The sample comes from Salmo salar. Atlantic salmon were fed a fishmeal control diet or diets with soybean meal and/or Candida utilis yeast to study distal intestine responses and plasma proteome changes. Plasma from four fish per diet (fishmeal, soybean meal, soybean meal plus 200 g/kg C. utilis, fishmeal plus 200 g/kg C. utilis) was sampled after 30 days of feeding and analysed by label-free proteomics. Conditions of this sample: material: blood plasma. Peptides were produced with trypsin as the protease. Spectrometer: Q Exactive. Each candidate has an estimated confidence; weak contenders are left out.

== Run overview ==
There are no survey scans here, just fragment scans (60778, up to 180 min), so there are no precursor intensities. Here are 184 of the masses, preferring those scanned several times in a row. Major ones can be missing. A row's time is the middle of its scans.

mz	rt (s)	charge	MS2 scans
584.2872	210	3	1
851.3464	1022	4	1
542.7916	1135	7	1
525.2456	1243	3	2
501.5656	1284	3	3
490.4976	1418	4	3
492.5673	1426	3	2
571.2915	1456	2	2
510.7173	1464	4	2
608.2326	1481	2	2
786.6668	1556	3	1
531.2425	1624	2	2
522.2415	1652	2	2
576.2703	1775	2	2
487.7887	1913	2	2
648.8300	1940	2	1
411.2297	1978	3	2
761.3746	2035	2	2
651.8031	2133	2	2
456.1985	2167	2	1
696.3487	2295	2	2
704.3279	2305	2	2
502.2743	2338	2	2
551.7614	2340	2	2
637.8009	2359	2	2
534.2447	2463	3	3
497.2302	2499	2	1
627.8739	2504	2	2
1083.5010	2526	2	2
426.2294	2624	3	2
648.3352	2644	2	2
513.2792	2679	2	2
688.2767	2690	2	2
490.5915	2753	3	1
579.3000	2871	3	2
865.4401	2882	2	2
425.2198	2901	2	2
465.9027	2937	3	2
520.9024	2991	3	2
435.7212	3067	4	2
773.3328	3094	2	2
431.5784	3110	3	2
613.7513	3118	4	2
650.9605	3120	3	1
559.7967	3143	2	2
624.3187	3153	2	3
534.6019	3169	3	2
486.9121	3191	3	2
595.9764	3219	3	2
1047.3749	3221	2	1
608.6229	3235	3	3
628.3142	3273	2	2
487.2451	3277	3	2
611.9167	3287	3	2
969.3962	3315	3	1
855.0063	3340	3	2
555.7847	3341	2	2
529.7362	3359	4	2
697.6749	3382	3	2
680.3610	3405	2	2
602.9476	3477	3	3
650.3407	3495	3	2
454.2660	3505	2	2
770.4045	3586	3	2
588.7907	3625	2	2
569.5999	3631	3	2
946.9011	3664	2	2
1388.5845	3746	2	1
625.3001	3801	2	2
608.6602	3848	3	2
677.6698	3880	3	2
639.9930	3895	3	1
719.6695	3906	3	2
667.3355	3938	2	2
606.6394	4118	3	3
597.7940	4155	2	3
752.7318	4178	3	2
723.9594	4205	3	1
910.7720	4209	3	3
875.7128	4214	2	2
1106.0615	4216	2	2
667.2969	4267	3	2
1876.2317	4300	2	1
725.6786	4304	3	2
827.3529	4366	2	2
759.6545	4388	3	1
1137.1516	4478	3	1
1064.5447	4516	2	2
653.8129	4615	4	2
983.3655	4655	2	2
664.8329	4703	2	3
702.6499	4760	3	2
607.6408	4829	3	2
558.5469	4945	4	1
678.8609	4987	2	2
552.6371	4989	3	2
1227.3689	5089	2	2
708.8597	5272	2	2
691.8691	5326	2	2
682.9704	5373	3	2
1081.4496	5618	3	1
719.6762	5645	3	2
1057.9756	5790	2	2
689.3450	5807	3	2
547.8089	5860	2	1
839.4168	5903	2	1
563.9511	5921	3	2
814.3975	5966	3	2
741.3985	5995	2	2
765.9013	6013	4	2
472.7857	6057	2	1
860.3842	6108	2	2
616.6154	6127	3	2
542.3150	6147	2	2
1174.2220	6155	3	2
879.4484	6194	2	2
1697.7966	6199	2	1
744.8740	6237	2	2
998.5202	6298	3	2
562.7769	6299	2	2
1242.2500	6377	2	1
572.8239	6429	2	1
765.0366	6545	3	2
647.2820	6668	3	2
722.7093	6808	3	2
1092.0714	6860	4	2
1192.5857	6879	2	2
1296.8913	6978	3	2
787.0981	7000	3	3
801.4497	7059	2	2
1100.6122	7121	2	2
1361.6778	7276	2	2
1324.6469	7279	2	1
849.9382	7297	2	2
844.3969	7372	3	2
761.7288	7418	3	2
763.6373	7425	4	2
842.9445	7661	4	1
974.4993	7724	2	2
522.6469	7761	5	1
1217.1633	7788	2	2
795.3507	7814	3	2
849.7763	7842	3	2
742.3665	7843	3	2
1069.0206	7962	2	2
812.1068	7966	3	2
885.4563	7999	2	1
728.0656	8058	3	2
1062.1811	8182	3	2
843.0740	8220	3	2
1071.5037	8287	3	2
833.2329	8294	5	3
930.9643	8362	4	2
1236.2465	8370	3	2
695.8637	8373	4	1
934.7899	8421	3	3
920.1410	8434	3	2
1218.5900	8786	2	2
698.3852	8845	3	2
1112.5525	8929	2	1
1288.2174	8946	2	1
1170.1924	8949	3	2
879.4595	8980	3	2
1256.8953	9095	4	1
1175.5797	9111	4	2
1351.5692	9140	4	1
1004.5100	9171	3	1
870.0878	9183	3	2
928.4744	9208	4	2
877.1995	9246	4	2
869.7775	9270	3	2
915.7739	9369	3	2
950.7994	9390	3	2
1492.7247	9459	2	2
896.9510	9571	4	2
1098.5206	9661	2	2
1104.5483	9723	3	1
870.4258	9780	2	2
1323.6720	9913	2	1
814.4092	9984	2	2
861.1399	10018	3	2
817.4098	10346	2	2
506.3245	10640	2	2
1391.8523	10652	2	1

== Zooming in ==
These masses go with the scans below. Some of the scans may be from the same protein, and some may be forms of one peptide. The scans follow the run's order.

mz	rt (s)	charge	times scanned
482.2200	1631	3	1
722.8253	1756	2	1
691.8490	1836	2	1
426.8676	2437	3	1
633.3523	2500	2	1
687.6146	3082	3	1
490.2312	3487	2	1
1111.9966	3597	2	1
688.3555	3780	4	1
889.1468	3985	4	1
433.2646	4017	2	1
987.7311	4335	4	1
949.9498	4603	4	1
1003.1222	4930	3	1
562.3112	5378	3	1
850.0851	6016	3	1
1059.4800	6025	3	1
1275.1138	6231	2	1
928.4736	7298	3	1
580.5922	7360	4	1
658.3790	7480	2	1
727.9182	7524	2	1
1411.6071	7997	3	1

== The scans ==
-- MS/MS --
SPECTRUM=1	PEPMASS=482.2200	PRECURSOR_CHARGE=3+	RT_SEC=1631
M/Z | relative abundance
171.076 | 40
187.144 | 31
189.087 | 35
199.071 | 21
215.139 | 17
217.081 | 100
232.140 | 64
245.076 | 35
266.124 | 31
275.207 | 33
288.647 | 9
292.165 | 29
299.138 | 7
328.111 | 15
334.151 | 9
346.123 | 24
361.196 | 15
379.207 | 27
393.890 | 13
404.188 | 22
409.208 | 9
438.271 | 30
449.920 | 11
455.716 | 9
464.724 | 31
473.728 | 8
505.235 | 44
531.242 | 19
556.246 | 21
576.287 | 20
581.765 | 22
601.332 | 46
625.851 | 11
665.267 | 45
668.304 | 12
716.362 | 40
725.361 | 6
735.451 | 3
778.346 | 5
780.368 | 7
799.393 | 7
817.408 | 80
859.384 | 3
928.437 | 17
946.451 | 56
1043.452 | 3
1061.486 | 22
Proposed peptide: HQLQC[+57.0215]LC[+57.0215]TGN[+0.9840]GR
How sure: secure, 98%
Protein: Fibronectin (LOC106593628, A0ABM3D583)
Assignments: 232.140 (y2) | 404.188 (y4) | 505.235 (y5) | 665.267 (y6) | 778.346 (y7) | 266.124 (b2) | 379.207 (b3) | 334.151 (b5++) | 361.196 (b3-H2O)

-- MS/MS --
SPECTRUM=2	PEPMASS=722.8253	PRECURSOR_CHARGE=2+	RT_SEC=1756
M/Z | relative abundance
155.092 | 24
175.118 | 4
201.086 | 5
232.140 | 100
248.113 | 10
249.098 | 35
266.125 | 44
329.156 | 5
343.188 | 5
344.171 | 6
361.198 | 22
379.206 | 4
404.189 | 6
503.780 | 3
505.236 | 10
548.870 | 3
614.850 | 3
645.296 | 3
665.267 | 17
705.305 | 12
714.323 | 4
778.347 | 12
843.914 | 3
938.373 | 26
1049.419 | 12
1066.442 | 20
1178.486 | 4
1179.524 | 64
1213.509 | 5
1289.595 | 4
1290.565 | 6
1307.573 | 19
The same neutral mass as scan 1, at another charge, but 2 min later. The peaks in common include scan 1's b2, b3, y2, y4, y5, y6 and y7.
Proposed peptide: HQLQC[+57.0215]LC[+57.0215]TGN[+0.9840]GR
How sure: secure, 99%
Protein: Fibronectin (LOC106593628, A0ABM3D583)
Assignments: 175.118 (y1) | 232.140 (y2) | 404.189 (y4) | 505.236 (y5) | 665.267 (y6) | 778.347 (y7) | 938.373 (y8) | 1066.442 (y9) | 1179.524 (y10) | 1307.573 (y11) | 266.125 (b2) | 379.206 (b3) | 1213.509 (b10) | 329.156 (y3-H2O) | 1049.419 (y9-NH3) | 1290.565 (y11-NH3) | 645.296 (y11-H2O++) | 248.113 (b2-H2O) | 249.098 (b2-NH3) | 361.198 (b3-H2O)

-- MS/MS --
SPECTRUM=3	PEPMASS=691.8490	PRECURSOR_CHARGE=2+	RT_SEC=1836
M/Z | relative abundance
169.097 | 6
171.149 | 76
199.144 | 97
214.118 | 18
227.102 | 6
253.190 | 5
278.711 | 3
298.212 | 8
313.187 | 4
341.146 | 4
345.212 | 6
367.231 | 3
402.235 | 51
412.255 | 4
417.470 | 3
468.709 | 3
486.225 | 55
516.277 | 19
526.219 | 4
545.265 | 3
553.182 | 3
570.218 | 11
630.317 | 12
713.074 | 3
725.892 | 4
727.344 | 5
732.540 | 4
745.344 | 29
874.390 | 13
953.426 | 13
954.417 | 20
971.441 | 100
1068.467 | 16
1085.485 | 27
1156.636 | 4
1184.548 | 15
Proposed peptide: VVVNPEN[+0.9840]NNGPTK
How sure: probable, 85%
Other possibilities: VVVNPENN[+0.9840]NGPTK [outside chance, 5%]
Same sequence; the site is what is uncertain.
Protein: a variant or close relative of Fibronectin (LOC106593628, A0ABM3D583)
Assignments for the leading candidate: 345.212 (y3) | 402.235 (y4) | 516.277 (y5) | 630.317 (y6) | 745.344 (y7) | 874.390 (y8) | 971.441 (y9) | 486.225 (y9++) | 1085.485 (y10) | 1184.548 (y11) | 199.144 (b2) | 298.212 (b3) | 412.255 (b4) | 953.426 (y9-H2O) | 954.417 (y9-NH3) | 1068.467 (y10-NH3) | 171.149 (a2) | 214.118 (internal VN) | 227.102 (internal PE) | 313.187 (internal VVN) | 341.146 (internal NPE) | 570.218 (internal PEN[+0.9840]NN)

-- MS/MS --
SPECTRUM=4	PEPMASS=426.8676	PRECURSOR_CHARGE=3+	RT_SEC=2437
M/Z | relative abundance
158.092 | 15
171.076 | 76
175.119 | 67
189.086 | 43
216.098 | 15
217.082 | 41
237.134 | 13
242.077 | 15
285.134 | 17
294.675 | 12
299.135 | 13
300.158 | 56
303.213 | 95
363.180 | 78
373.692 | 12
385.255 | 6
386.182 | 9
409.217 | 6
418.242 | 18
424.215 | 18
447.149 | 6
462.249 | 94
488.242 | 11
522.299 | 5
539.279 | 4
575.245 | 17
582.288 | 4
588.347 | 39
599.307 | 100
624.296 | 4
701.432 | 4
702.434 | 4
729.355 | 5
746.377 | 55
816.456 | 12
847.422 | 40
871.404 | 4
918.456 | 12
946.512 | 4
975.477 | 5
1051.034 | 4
Proposed peptide: TDSGATFHVGMR
How sure: secure, 99%
Protein: Fibronectin (LOC106593628, A0ABM3D583)
Assignments: 175.119 (y1) | 363.180 (y3) | 462.249 (y4) | 599.307 (y5) | 300.158 (y5++) | 746.377 (y6) | 373.692 (y6++) | 847.422 (y7) | 424.215 (y7++) | 918.456 (y8) | 975.477 (y9) | 488.242 (y9++) | 217.082 (b2) | 158.092 (y1-NH3) | 729.355 (y6-NH3) | 189.086 (a2) | 216.098 (internal SGA) | 237.134 (internal HV) | 285.134 (internal FH) | 386.182 (internal TFH)

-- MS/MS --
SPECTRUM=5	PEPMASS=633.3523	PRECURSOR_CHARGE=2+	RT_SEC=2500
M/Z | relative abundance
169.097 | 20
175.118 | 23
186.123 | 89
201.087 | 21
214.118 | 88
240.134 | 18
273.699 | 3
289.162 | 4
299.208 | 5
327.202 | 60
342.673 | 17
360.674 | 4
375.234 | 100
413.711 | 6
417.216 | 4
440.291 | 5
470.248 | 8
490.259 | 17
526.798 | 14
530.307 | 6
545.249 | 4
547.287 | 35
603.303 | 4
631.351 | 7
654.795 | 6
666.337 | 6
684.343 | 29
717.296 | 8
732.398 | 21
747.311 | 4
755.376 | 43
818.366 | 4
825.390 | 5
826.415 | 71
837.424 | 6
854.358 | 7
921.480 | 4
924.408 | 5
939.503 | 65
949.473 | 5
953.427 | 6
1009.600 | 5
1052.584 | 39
Proposed peptide: VNILGFSVFNR
How sure: secure, 98%
Protein: Glutamate receptor (LOC123729216, A0ABM3DKU3)
Assignments: 175.118 (y1) | 289.162 (y2) | 826.415 (y7) | 413.711 (y7++) | 939.503 (y8) | 470.248 (y8++) | 1052.584 (y9) | 526.798 (y9++) | 214.118 (b2) | 327.202 (b3) | 440.291 (b4) | 921.480 (y8-H2O) | 186.123 (a2) | 299.208 (a3)

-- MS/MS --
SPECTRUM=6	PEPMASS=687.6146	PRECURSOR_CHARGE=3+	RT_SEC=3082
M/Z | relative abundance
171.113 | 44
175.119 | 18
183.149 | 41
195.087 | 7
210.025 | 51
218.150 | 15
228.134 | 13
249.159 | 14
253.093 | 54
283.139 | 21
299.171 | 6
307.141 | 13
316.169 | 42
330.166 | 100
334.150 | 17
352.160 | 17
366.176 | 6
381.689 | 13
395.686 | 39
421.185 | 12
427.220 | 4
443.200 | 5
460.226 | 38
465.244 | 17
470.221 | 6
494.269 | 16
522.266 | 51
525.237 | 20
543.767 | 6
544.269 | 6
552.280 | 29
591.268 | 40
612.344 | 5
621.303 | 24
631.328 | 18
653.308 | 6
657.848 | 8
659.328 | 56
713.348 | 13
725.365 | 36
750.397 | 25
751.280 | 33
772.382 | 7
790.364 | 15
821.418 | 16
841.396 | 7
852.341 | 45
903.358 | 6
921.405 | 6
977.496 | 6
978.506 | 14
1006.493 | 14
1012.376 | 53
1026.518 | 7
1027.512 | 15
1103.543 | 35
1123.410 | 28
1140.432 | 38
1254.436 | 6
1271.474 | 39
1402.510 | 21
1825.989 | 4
Proposed peptide: HDVLGHMMQC[+57.0215]TC[+57.0215]MGNNR
How sure: secure, 99%
Protein: a variant or close relative of Fibronectin (LOC106593628, A0ABM3D583)
Assignments: 175.119 (y1) | 460.226 (y4) | 591.268 (y5) | 852.341 (y7) | 1012.376 (y8) | 1140.432 (y9) | 1271.474 (y10) | 1402.510 (y11) | 253.093 (b2) | 352.160 (b3) | 465.244 (b4) | 522.266 (b5) | 659.328 (b6) | 330.166 (b6++) | 790.364 (b7) | 395.686 (b7++) | 921.405 (b8) | 525.237 (b9++) | 443.200 (y4-NH3) | 1123.410 (y9-NH3) | 1254.436 (y10-NH3) | 334.150 (b3-H2O) | 494.269 (a5) | 631.328 (a6) | 171.113 (internal LG) | 195.087 (internal GH)

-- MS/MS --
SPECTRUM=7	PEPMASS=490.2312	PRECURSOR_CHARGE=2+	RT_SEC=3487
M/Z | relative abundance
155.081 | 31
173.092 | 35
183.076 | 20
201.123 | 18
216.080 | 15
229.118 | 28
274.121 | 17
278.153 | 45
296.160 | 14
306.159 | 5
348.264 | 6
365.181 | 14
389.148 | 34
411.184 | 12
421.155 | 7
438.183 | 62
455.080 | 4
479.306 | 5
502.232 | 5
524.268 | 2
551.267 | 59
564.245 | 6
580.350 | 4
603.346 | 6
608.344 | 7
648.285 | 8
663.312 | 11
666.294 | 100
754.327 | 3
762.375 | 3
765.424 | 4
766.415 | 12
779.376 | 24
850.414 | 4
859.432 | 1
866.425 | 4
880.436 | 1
Proposed peptide: EALDLC[+57.0215]MK
How sure: secure, 99%
Protein: Inter-alpha-trypsin inhibitor heavy chain H3 isoform X1 (LOC106565161, A0A1S3L906)
Assignments: 278.153 (y2) | 438.183 (y3) | 551.267 (y4) | 666.294 (y5) | 779.376 (y6) | 850.414 (y7) | 421.155 (y3-NH3) | 648.285 (y5-H2O) | 183.076 (b2-H2O) | 296.160 (b3-H2O) | 411.184 (b4-H2O) | 524.268 (b5-H2O) | 173.092 (a2) | 201.123 (internal LD-CO) | 229.118 (internal LD) | 274.121 (internal LC[+57.0215]) | 389.148 (internal DLC[+57.0215]) | 502.232 (internal LDLC[+57.0215])

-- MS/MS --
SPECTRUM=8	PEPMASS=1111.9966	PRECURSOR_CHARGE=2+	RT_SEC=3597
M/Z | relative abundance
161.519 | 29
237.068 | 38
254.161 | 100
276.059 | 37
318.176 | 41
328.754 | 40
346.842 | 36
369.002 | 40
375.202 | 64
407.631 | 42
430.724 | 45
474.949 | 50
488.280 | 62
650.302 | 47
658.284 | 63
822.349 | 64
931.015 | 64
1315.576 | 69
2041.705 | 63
Proposed peptide: RPHETGDYMLDC[+57.0215]VC[+57.0215]LGNGK at M+1
How sure: probable, 85%
Protein: Fibronectin (LOC106593628, A0ABM3D583)
Assignments: 318.176 (y3) | 375.202 (y4) | 488.280 (y5) | 254.161 (b2) | 1315.576 (b11) | 658.284 (b11++)

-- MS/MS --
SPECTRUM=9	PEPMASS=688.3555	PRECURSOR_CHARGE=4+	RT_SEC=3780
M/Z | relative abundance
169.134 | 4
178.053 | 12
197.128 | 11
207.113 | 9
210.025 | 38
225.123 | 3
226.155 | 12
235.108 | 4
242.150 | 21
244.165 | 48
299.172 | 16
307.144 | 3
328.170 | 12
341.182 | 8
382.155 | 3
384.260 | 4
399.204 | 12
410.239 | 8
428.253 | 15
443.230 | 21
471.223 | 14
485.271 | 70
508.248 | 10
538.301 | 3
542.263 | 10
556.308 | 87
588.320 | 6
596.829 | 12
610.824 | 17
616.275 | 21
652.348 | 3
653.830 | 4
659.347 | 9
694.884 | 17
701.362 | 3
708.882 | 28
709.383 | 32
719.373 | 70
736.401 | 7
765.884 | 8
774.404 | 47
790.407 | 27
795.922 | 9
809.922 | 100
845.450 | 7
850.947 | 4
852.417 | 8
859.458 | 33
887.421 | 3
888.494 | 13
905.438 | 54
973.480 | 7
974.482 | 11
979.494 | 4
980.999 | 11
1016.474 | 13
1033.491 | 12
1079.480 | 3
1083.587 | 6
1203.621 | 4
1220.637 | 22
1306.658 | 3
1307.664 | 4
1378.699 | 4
Proposed peptide: LQGLKDQVNSHPVMAVQDAYAGPSPK
How sure: secure, 99%
Protein: Inter-alpha-trypsin inhibitor heavy chain H3 isoform X1 (LOC106565161, A0A1S3L906)
Assignments: 244.165 (y2) | 428.253 (y4) | 485.271 (y5) | 556.308 (y6) | 719.373 (y7) | 790.407 (y8) | 905.438 (y9) | 1033.491 (y10) | 765.884 (y15++) | 242.150 (b2) | 299.172 (b3) | 1083.587 (b10) | 1220.637 (b11) | 610.824 (b11++) | 659.347 (b12++) | 708.882 (b13++) | 774.404 (b14++) | 809.922 (b15++) | 859.458 (b16++) | 980.999 (b18++) | 226.155 (y2-H2O) | 410.239 (y4-H2O) | 538.301 (y6-H2O) | 701.362 (y7-H2O) | 887.421 (y9-H2O) | 1016.474 (y10-NH3) | 508.248 (y10-H2O++) | 225.123 (b2-NH3) | 850.947 (b16-NH3++) | 169.134 (internal PV-CO) | 197.128 (internal PV) | 207.113 (internal AY-CO) | 235.108 (internal AY) | 328.170 (internal PVM) | 399.204 (internal PVMA) | 709.383 (b13++ 13C)

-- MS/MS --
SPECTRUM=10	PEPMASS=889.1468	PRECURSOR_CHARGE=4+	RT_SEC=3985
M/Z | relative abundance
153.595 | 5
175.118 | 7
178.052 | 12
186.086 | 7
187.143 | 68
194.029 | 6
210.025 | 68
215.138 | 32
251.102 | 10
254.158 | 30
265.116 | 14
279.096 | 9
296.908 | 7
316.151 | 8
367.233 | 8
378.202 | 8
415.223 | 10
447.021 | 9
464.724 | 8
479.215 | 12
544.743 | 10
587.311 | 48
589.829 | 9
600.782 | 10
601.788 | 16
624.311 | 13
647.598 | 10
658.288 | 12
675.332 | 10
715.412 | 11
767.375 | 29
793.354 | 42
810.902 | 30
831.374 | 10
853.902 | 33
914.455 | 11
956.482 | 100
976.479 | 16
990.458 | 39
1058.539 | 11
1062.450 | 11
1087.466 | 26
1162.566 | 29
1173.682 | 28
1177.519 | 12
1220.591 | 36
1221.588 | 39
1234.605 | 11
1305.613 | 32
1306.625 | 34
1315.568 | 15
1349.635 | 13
Proposed peptide: RPHETGDYMLDC[+57.0215]VC[+57.0215]LGN[+0.9840]GKGEWTC[+57.0215]KPVSER at M+1
How sure: probable, 85%
Protein: Fibronectin (LOC106593628, A0ABM3D583)
Assignments: 175.118 (y1) | 587.311 (y5) | 715.412 (y6) | 976.479 (y8) | 1162.566 (y9) | 767.375 (y13++) | 254.158 (b2) | 793.354 (b7) | 1087.466 (b9) | 600.782 (b10++) | 1315.568 (b11) | 658.288 (b11++) | 316.151 (internal VSE)

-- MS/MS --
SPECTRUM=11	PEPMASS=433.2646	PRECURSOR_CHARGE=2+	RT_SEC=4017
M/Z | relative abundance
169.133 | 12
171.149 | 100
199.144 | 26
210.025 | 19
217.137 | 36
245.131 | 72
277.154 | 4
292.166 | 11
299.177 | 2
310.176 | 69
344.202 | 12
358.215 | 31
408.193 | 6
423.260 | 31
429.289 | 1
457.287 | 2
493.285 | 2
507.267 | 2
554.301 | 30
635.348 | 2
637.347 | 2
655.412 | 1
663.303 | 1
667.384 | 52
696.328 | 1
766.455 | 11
Proposed peptide: VVIMLYK
How sure: secure, 99%
Protein: Inter-alpha-trypsin inhibitor heavy chain H3 isoform X1 (LOC106565161, A0A1S3L906)
Assignments: 310.176 (y2) | 423.260 (y3) | 554.301 (y4) | 667.384 (y5) | 766.455 (y6) | 199.144 (b2) | 292.166 (y2-H2O) | 171.149 (a2) | 217.137 (internal IM-CO) | 245.131 (internal IM) | 277.154 (internal LY) | 344.202 (internal VIM) | 358.215 (internal IML) | 408.193 (internal MLY) | 457.287 (internal VIML)

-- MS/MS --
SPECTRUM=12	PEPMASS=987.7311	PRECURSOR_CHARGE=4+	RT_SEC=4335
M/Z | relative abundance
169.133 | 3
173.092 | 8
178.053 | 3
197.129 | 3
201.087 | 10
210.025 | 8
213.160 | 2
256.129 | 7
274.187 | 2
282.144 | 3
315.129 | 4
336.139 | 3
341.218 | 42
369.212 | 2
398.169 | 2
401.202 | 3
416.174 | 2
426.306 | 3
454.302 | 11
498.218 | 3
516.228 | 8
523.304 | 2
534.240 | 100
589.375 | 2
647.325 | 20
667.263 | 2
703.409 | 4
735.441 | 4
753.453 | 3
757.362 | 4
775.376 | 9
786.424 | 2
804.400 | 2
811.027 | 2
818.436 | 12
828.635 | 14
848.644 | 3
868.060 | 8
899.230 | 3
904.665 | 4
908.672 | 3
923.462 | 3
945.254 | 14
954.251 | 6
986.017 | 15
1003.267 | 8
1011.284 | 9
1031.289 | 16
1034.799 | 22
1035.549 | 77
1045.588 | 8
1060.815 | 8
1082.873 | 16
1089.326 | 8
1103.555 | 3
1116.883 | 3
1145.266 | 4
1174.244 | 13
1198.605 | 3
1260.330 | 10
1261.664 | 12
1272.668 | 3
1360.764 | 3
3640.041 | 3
Proposed peptide: GDSPASSTPIYVSHKTDVEGPTNMDVTDVKDNTITVR at M+1
How sure: uncertain, 55%
Protein: a variant or close relative of Fibronectin (LOC106593628, A0ABM3D583), if the peptide is right
Assignments: 274.187 (y2) | 589.375 (y5) | 703.409 (y6) | 818.436 (y7) | 1045.588 (y9) | 523.304 (y9++) | 1261.664 (y11) | 1360.764 (y12) | 401.202 (y7-NH3++)

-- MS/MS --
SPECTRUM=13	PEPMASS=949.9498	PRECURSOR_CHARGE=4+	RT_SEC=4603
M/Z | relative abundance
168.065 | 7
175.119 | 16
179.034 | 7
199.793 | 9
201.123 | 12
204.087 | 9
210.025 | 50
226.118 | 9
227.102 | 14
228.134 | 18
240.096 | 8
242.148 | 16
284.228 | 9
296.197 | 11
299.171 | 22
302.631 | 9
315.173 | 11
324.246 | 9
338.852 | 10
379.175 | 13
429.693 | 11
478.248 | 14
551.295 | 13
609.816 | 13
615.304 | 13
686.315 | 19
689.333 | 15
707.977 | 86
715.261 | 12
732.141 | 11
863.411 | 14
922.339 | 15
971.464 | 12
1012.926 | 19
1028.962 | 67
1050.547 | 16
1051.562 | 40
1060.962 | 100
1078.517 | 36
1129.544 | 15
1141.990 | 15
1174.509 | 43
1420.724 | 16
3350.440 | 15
Proposed peptide: VTIQTELHQPSTLPEPPQEGAC[+57.0215]STDSGATFHVGM[+15.9949]R at M+2
How sure: favoured, 80%
Other possibilities: VTIQTELHQPSTLPEPPQ[+0.9840]EGAC[+57.0215]STDSGATFHVGM[+15.9949]R at M+1 [outside chance, 10%]
Deamidation and a 13C precursor both add about 1 Da.
Protein: a variant or close relative of Fibronectin (LOC106593628, A0ABM3D583)
Assignments for the leading candidate: 175.119 (y1) | 379.175 (y3) | 478.248 (y4) | 615.304 (y5) | 863.411 (y7) | 1078.517 (y10) | 1060.962 (y20++) | 201.123 (b2) | 1050.547 (b9) | 1129.544 (y11-CH4SO) | 1028.962 (y20-CH4SO++) | 296.197 (b3-H2O)

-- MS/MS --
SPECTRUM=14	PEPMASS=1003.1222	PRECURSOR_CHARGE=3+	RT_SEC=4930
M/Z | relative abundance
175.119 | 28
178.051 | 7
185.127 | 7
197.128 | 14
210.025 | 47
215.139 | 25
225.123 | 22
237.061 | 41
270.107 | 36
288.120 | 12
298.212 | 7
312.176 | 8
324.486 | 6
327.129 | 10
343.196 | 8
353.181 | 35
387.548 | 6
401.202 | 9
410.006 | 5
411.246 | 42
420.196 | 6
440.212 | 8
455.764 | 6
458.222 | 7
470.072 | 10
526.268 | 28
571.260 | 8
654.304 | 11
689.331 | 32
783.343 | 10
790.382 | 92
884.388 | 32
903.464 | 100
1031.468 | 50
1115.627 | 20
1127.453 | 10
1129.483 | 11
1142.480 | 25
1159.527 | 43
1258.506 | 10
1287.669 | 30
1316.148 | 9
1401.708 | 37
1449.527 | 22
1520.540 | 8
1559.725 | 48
Proposed peptide: ELQSQC[+57.0215]ESC[+57.0215]GEQGLNGDLVITYDVHR
How sure: probable, 90%
Protein: Inter-alpha-trypsin inhibitor heavy chain H3 isoform X1 (LOC106565161, A0A1S3L906)
Assignments: 175.119 (y1) | 312.176 (y2) | 411.246 (y3) | 526.268 (y4) | 689.331 (y5) | 790.382 (y6) | 903.464 (y7) | 1115.627 (y9) | 1287.669 (y11) | 1401.708 (y12) | 458.222 (b4) | 225.123 (b2-H2O) | 353.181 (b3-H2O) | 440.212 (b4-H2O) | 215.139 (a2) | 343.196 (a3)

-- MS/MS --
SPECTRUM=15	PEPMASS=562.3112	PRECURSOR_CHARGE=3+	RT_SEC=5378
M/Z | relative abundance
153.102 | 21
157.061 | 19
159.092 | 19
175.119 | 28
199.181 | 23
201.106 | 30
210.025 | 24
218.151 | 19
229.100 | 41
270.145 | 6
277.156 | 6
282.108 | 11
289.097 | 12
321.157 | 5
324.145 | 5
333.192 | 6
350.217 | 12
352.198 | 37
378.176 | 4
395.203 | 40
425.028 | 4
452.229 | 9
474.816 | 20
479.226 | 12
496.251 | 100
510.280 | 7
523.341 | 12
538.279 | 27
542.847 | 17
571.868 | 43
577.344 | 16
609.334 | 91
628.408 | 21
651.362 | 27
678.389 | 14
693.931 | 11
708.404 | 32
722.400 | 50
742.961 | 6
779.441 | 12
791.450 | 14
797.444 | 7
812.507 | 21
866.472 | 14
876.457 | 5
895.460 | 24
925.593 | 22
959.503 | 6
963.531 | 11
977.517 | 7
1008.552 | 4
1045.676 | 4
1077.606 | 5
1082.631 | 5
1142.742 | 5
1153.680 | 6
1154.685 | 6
Proposed peptide: TIHWLAPSAVITGYR
How sure: secure, 99%
Protein: a variant or close relative of Fibronectin (LOC106593628, A0ABM3D583)
Assignments: 175.119 (y1) | 395.203 (y3) | 496.251 (y4) | 609.334 (y5) | 708.404 (y6) | 779.441 (y7) | 866.472 (y8) | 963.531 (y9) | 352.198 (b3) | 538.279 (b4) | 651.362 (b5) | 722.400 (b6) | 977.517 (b9) | 321.157 (y2-NH3) | 378.176 (y3-NH3) | 479.226 (y4-NH3) | 959.503 (b9-H2O) | 510.280 (a4) | 324.145 (internal HW) | 159.092 (immonium W)

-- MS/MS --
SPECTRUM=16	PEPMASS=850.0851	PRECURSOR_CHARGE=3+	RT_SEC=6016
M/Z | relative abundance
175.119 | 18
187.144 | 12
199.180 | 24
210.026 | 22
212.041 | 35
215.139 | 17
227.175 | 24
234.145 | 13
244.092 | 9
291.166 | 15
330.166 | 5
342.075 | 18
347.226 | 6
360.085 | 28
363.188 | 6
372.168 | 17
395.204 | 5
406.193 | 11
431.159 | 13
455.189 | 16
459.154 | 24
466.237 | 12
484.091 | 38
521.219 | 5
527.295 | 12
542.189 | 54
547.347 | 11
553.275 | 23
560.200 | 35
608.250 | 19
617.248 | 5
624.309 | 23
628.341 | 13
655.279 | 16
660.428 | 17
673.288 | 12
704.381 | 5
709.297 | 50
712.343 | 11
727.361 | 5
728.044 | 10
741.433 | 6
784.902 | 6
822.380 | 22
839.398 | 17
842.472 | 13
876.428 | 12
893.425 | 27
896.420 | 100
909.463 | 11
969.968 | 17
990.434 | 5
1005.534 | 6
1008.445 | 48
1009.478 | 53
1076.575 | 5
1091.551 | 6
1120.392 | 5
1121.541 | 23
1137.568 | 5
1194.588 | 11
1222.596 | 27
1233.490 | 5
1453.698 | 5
Proposed peptide: LLLDPNNELSMNGQLGQSASAGYR
How sure: probable, 90%
Protein: Inter-alpha-trypsin inhibitor heavy chain H3 isoform X1 (LOC106565161, A0A1S3L906)
Assignments: 175.119 (y1) | 395.204 (y3) | 466.237 (y4) | 553.275 (y5) | 624.309 (y6) | 839.398 (y8) | 896.420 (y9) | 1137.568 (y11) | 1194.588 (y12) | 227.175 (b2) | 909.463 (b8) | 822.380 (y8-NH3) | 990.434 (y19-NH3++) | 1005.534 (b9-NH3) | 1222.596 (b11-H2O) | 199.180 (a2) | 330.166 (internal ELS) | 455.189 (internal PNNE)
Probably mixed in: C[+57.0215]SEVTLDAITSDDSGK/2 at m/z 849.38, with 291.166 (y3) | 406.193 (y4) | 521.219 (y5) | 608.250 (y6) | 709.297 (y7) | 893.425 (y9) | 1008.445 (y10)

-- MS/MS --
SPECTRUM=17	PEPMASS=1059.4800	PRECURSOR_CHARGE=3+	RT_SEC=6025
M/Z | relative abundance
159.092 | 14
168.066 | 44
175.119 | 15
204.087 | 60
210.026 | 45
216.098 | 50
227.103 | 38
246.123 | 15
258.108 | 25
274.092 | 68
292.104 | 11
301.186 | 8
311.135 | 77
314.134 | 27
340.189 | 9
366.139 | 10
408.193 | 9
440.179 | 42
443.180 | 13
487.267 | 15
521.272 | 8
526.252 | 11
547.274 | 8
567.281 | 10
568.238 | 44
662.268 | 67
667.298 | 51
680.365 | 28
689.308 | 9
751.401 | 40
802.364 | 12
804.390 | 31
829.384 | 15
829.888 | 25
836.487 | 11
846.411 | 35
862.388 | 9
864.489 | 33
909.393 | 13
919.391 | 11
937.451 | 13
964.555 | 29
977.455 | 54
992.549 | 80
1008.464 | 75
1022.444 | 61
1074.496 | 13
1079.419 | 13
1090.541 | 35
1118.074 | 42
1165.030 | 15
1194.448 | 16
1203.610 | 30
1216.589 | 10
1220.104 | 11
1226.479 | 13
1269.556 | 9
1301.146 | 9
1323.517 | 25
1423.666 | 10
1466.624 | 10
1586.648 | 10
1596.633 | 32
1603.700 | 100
Proposed peptide: Q[+0.9840]AQEQVYPELADTVPLAQGC[+57.0215]DENGHSYR
How sure: outside chance, 35%
Other possibilities: QAQEQVYPELADTVPLAQGC[+57.0215]DENGHSYR at M+1 [outside chance, 20%]
Deamidation and a 13C precursor both add about 1 Da.
Protein: Fibronectin (LOC106593628, A0ABM3D583), if the peptide is right
Assignments for the leading candidate: 175.119 (y1) | 862.388 (y7) | 1194.448 (y10) | 1603.700 (y14) | 802.364 (y14++) | 1165.030 (y21++) | 408.193 (y3-NH3) | 1586.648 (y14-NH3) | 311.135 (b3-H2O) | 440.179 (b4-H2O) | 568.238 (b5-H2O) | 667.298 (b6-H2O) | 340.189 (internal PEL) | 526.252 (internal PELAD)

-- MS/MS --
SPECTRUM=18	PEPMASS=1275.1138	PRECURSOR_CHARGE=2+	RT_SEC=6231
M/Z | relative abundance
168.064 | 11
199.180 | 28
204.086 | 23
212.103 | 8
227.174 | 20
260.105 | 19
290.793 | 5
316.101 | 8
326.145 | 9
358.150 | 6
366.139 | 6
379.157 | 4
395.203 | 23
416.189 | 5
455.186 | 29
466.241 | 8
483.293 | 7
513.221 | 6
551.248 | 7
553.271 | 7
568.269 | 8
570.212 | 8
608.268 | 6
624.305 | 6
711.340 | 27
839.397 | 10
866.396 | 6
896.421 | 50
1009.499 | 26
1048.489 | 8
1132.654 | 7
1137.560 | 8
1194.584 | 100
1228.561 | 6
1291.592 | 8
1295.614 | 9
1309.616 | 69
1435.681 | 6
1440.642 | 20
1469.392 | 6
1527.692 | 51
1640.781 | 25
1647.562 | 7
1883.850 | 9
Compared with scan 16, this peptide measures about 0.98 Da heavier. Shared peaks include that scan's y3, y4, y5, y6, y8, y9, y11 and y12.
Proposed peptide: LLLDPNNELSMN[+0.9840]GQLGQSASAGYR
How sure: secure, 99%
Protein: Inter-alpha-trypsin inhibitor heavy chain H3 isoform X1 (LOC106565161, A0A1S3L906)
Assignments: 395.203 (y3) | 466.241 (y4) | 553.271 (y5) | 624.305 (y6) | 711.340 (y7) | 839.397 (y8) | 896.421 (y9) | 1009.499 (y10) | 1137.560 (y11) | 1194.584 (y12) | 1309.616 (y13) | 1440.642 (y14) | 1527.692 (y15) | 1640.781 (y16) | 1883.850 (y18) | 227.174 (b2) | 1291.592 (y13-H2O) | 199.180 (a2) | 212.103 (internal PN) | 326.145 (internal PNN) | 379.157 (internal SAGY) | 455.186 (internal PNNE) | 568.269 (internal PNNEL)

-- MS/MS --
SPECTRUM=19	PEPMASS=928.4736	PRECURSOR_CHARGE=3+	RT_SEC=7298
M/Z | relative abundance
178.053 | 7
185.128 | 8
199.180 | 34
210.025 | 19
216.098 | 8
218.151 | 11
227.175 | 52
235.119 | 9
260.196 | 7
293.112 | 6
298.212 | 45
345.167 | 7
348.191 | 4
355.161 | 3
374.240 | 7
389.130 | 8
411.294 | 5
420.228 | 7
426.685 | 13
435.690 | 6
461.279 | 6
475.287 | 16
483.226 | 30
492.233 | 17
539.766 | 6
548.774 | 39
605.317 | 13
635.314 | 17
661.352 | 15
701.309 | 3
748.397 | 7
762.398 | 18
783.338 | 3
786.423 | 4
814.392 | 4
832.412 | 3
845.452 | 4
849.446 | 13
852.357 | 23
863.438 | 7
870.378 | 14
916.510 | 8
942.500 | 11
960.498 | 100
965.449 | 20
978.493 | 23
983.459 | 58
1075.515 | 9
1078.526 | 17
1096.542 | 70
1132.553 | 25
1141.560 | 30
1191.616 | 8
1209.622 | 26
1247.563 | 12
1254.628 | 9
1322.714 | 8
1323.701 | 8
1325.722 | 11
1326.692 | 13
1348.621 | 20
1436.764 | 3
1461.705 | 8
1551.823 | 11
Proposed peptide: HPQEGSFSLLILLTDGDPTTGETNLK
How sure: secure, 99%
Protein: Inter-alpha-trypsin inhibitor heavy chain H3 isoform X1 (LOC106565161, A0A1S3L906)
Assignments: 260.196 (y2) | 374.240 (y3) | 475.287 (y4) | 661.352 (y6) | 762.398 (y7) | 863.438 (y8) | 960.498 (y9) | 1075.515 (y10) | 1132.553 (y11) | 1247.563 (y12) | 1348.621 (y13) | 1461.705 (y14) | 235.119 (b2) | 783.338 (b7) | 870.378 (b8) | 435.690 (b8++) | 983.459 (b9) | 492.233 (b9++) | 1096.542 (b10) | 548.774 (b10++) | 1209.622 (b11) | 605.317 (b11++) | 1322.714 (b12) | 345.167 (b3-H2O) | 852.357 (b8-H2O) | 426.685 (b8-H2O++) | 965.449 (b9-H2O) | 483.226 (b9-H2O++) | 1078.526 (b10-H2O) | 539.766 (b10-H2O++) | 1191.616 (b11-H2O) | 199.180 (internal LL-CO) | 216.098 (internal TN) | 227.175 (internal LL) | 348.191 (internal FSL) | 355.161 (internal PQE) | 389.130 (internal TDGD) | 461.279 (internal FSLL)

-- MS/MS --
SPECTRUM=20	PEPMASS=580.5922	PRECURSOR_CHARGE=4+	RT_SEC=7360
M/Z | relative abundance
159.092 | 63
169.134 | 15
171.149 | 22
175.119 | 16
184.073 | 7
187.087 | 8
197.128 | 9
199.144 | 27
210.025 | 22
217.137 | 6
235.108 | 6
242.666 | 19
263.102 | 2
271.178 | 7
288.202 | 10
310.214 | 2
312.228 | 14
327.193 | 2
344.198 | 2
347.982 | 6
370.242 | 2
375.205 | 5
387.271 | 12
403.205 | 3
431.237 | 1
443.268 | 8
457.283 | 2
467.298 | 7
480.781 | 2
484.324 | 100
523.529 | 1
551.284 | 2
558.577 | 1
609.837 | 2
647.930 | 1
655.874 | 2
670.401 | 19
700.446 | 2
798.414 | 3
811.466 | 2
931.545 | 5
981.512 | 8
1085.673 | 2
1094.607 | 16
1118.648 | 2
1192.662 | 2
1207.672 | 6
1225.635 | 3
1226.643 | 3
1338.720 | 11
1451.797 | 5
Proposed peptide: VVIMLYKRN[+0.9840]GITFLWPVLR
How sure: probable, 85%
Other possibilities: VVIMLYKRNGITFLWPVLR at M+1 [outside chance, 5%]
Deamidation and a 13C precursor both add about 1 Da.
Protein: Inter-alpha-trypsin inhibitor heavy chain H3 isoform X1 (LOC106565161, A0A1S3L906)
Assignments for the leading candidate: 175.119 (y1) | 288.202 (y2) | 387.271 (y3) | 484.324 (y4) | 242.666 (y4++) | 670.401 (y5) | 199.144 (b2) | 312.228 (b3) | 443.268 (b4) | 1118.648 (b9) | 271.178 (y2-NH3) | 370.242 (y3-NH3) | 467.298 (y4-NH3) | 327.193 (y5-NH3++) | 171.149 (a2) | 169.134 (internal PV-CO) | 197.128 (internal PV) | 310.214 (internal PVL) | 344.198 (internal VIM) | 457.283 (internal VIML) | 159.092 (immonium W)

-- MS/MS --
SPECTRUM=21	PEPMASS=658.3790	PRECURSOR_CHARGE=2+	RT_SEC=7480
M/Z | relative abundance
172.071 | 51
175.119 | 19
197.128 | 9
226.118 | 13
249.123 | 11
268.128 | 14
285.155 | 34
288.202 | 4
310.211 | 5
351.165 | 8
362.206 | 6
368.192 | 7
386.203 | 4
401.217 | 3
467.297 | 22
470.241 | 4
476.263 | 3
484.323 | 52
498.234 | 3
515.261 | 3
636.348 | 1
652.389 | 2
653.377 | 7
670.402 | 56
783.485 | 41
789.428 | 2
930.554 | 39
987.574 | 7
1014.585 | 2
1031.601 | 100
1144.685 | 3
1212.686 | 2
Compared with scan 20, the neutral mass is about 1003.60 Da lighter. The peaks in common include scan 20's y1, y2, y4 and y5.
Proposed peptide: NGITFLWPVLR
How sure: secure, 99%
Protein: Inter-alpha-trypsin inhibitor heavy chain H3 isoform X1 (LOC106565161, A0A1S3L906)
Assignments: 175.119 (y1) | 288.202 (y2) | 484.323 (y4) | 670.402 (y5) | 783.485 (y6) | 930.554 (y7) | 1031.601 (y8) | 1144.685 (y9) | 172.071 (b2) | 285.155 (b3) | 386.203 (b4) | 467.297 (y4-NH3) | 653.377 (y5-NH3) | 268.128 (b3-NH3) | 368.192 (b4-H2O) | 515.261 (b5-H2O) | 197.128 (internal PV) | 249.123 (internal TF) | 310.211 (internal PVL) | 362.206 (internal ITF)

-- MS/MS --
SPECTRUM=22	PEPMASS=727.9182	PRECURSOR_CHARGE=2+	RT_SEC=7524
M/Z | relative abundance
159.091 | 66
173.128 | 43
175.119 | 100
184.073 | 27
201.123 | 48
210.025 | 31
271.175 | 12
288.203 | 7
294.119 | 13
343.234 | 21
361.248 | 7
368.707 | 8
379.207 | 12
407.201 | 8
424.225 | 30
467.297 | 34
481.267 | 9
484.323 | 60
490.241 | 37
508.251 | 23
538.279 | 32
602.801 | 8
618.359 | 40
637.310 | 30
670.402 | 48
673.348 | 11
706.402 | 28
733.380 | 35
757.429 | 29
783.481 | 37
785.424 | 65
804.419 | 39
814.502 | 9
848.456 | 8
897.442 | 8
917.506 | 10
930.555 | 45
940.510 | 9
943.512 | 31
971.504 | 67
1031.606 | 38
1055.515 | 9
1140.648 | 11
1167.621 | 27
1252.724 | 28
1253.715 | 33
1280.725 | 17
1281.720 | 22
Against scan 21, this peptide measures about 139.08 Da heavier. Recurring here: scan 21's y1, y2, y4, y5, y6, y7 and y8. Moved by the same mass: scan 21's b3 to 424.225 (b4 here).
Proposed peptide: RN[-17.0265]GITFLWPVLR
How sure: favoured, 65%
Protein: Inter-alpha-trypsin inhibitor heavy chain H3 isoform X1 (LOC106565161, A0A1S3L906), if the peptide is right
Assignments: 175.119 (y1) | 288.203 (y2) | 484.323 (y4) | 670.402 (y5) | 783.481 (y6) | 930.555 (y7) | 1031.606 (y8) | 424.225 (b4) | 785.424 (b7) | 971.504 (b8) | 1167.621 (b10) | 1280.725 (b11) | 271.175 (y2-NH3) | 467.297 (y4-NH3) | 1281.720 (y11-NH3) | 294.119 (b3-NH3) | 407.201 (b4-NH3) | 508.251 (b5-NH3) | 757.429 (a7) | 943.512 (a8) | 1252.724 (a11) | 159.091 (immonium W)

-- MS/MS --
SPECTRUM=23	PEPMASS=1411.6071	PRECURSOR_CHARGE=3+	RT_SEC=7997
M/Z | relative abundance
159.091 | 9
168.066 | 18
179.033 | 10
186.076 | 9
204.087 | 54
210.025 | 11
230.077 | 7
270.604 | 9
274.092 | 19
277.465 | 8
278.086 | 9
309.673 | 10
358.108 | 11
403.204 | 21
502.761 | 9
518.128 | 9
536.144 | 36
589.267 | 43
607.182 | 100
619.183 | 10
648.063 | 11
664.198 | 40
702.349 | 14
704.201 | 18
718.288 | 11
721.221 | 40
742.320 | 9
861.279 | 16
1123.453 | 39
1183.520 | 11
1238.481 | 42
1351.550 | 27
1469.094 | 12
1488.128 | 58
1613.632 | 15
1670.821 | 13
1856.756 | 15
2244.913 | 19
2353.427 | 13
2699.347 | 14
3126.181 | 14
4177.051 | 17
Proposed peptide: C[+57.0215]YDNAGGASYVVGQTWEKPYQGWMMIDC[+57.0215]TC[+57.0215]LGEGNGR at M+2
How sure: uncertain, 55%
Other possibilities: C[+57.0215]YDNAGGASYVVGQ[+0.9840]TWEKPYQGWMMIDC[+57.0215]TC[+57.0215]LGEGNGR at M+1 [outside chance, 30%]
Deamidation and a 13C precursor both add about 1 Da.
Protein: a variant or close relative of Fibronectin (LOC106593628, A0ABM3D583)
Assignments for the leading candidate: 403.204 (y4) | 589.267 (y6) | 702.349 (y7) | 1123.453 (y10) | 1238.481 (y11) | 1351.550 (y12) | 1613.632 (y14) | 1856.756 (y16) | 2244.913 (y19) | 536.144 (b4-NH3) | 607.182 (b5-NH3) | 664.198 (b6-NH3) | 721.221 (b7-NH3) | 1488.128 (b26-H2O++) | 230.077 (internal DN) | 159.091 (immonium W)

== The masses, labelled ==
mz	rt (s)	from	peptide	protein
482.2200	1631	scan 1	HQLQC[+57.0215]LC[+57.0215]TGN[+0.9840]GR	Fibronectin (A0ABM3D583)
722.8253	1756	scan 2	HQLQC[+57.0215]LC[+57.0215]TGN[+0.9840]GR	Fibronectin (A0ABM3D583)
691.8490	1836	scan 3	VVVNPEN[+0.9840]NNGPTK (site uncertain)	a variant or close relative of Fibronectin (A0ABM3D583)
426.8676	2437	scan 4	TDSGATFHVGMR	Fibronectin (A0ABM3D583)
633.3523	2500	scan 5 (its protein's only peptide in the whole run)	VNILGFSVFNR	Glutamate receptor (A0ABM3DKU3) (rests on one peptide)
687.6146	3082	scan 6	HDVLGHMMQC[+57.0215]TC[+57.0215]MGNNR	a variant or close relative of Fibronectin (A0ABM3D583)
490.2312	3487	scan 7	EALDLC[+57.0215]MK	Inter-alpha-trypsin inhibitor heavy chain H3 isoform X1 (A0A1S3L906)
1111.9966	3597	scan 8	RPHETGDYMLDC[+57.0215]VC[+57.0215]LGNGK at M+1	Fibronectin (A0ABM3D583)
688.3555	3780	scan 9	LQGLKDQVNSHPVMAVQDAYAGPSPK	Inter-alpha-trypsin inhibitor heavy chain H3 isoform X1 (A0A1S3L906)
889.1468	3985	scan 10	RPHETGDYMLDC[+57.0215]VC[+57.0215]LGN[+0.9840]GKGEWTC[+57.0215]KPVSER at M+1	Fibronectin (A0ABM3D583)
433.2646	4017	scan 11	VVIMLYK	Inter-alpha-trypsin inhibitor heavy chain H3 isoform X1 (A0A1S3L906)
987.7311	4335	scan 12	GDSPASSTPIYVSHKTDVEGPTNMDVTDVKDNTITVR at M+1 (uncertain)	a variant or close relative of Fibronectin (A0ABM3D583), if the peptide is right
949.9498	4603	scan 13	VTIQTELHQPSTLPEPPQEGAC[+57.0215]STDSGATFHVGM[+15.9949]R at M+2 (uncertain)	a variant or close relative of Fibronectin (A0ABM3D583)
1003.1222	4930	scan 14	ELQSQC[+57.0215]ESC[+57.0215]GEQGLNGDLVITYDVHR	Inter-alpha-trypsin inhibitor heavy chain H3 isoform X1 (A0A1S3L906)
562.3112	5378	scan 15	TIHWLAPSAVITGYR	a variant or close relative of Fibronectin (A0ABM3D583)
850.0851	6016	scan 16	LLLDPNNELSMNGQLGQSASAGYR	Inter-alpha-trypsin inhibitor heavy chain H3 isoform X1 (A0A1S3L906)
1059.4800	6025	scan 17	Q[+0.9840]AQEQVYPELADTVPLAQGC[+57.0215]DENGHSYR (only a guess)	Fibronectin (A0ABM3D583), if the peptide is right
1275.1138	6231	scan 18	LLLDPNNELSMN[+0.9840]GQLGQSASAGYR	Inter-alpha-trypsin inhibitor heavy chain H3 isoform X1 (A0A1S3L906)
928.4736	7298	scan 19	HPQEGSFSLLILLTDGDPTTGETNLK	Inter-alpha-trypsin inhibitor heavy chain H3 isoform X1 (A0A1S3L906)
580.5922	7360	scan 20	VVIMLYKRN[+0.9840]GITFLWPVLR	Inter-alpha-trypsin inhibitor heavy chain H3 isoform X1 (A0A1S3L906)
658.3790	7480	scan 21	NGITFLWPVLR	Inter-alpha-trypsin inhibitor heavy chain H3 isoform X1 (A0A1S3L906)
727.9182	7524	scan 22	RN[-17.0265]GITFLWPVLR (uncertain)	Inter-alpha-trypsin inhibitor heavy chain H3 isoform X1 (A0A1S3L906), if the peptide is right
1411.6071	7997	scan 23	C[+57.0215]YDNAGGASYVVGQTWEKPYQGWMMIDC[+57.0215]TC[+57.0215]LGEGNGR at M+2 (uncertain)	a variant or close relative of Fibronectin (A0ABM3D583)

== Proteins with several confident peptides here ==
- Scans 1, 2, 3, 4, 6, 8, 10, 13, 15 and 23: 9 peptides of Fibronectin (LOC106593628, A0ABM3D583) or of its close relatives. Scans 12 and 17 may belong here too.
- Scans 7, 9, 11, 14, 16, 18, 19, 20 and 21: 8 peptides of Inter-alpha-trypsin inhibitor heavy chain H3 isoform X1 (LOC106565161, A0A1S3L906). These scans cover residues 217-242, 363-388, 558-565, 609-634, 729-752 and 813-831 of its 908 residues. Scan 22 may belong here too.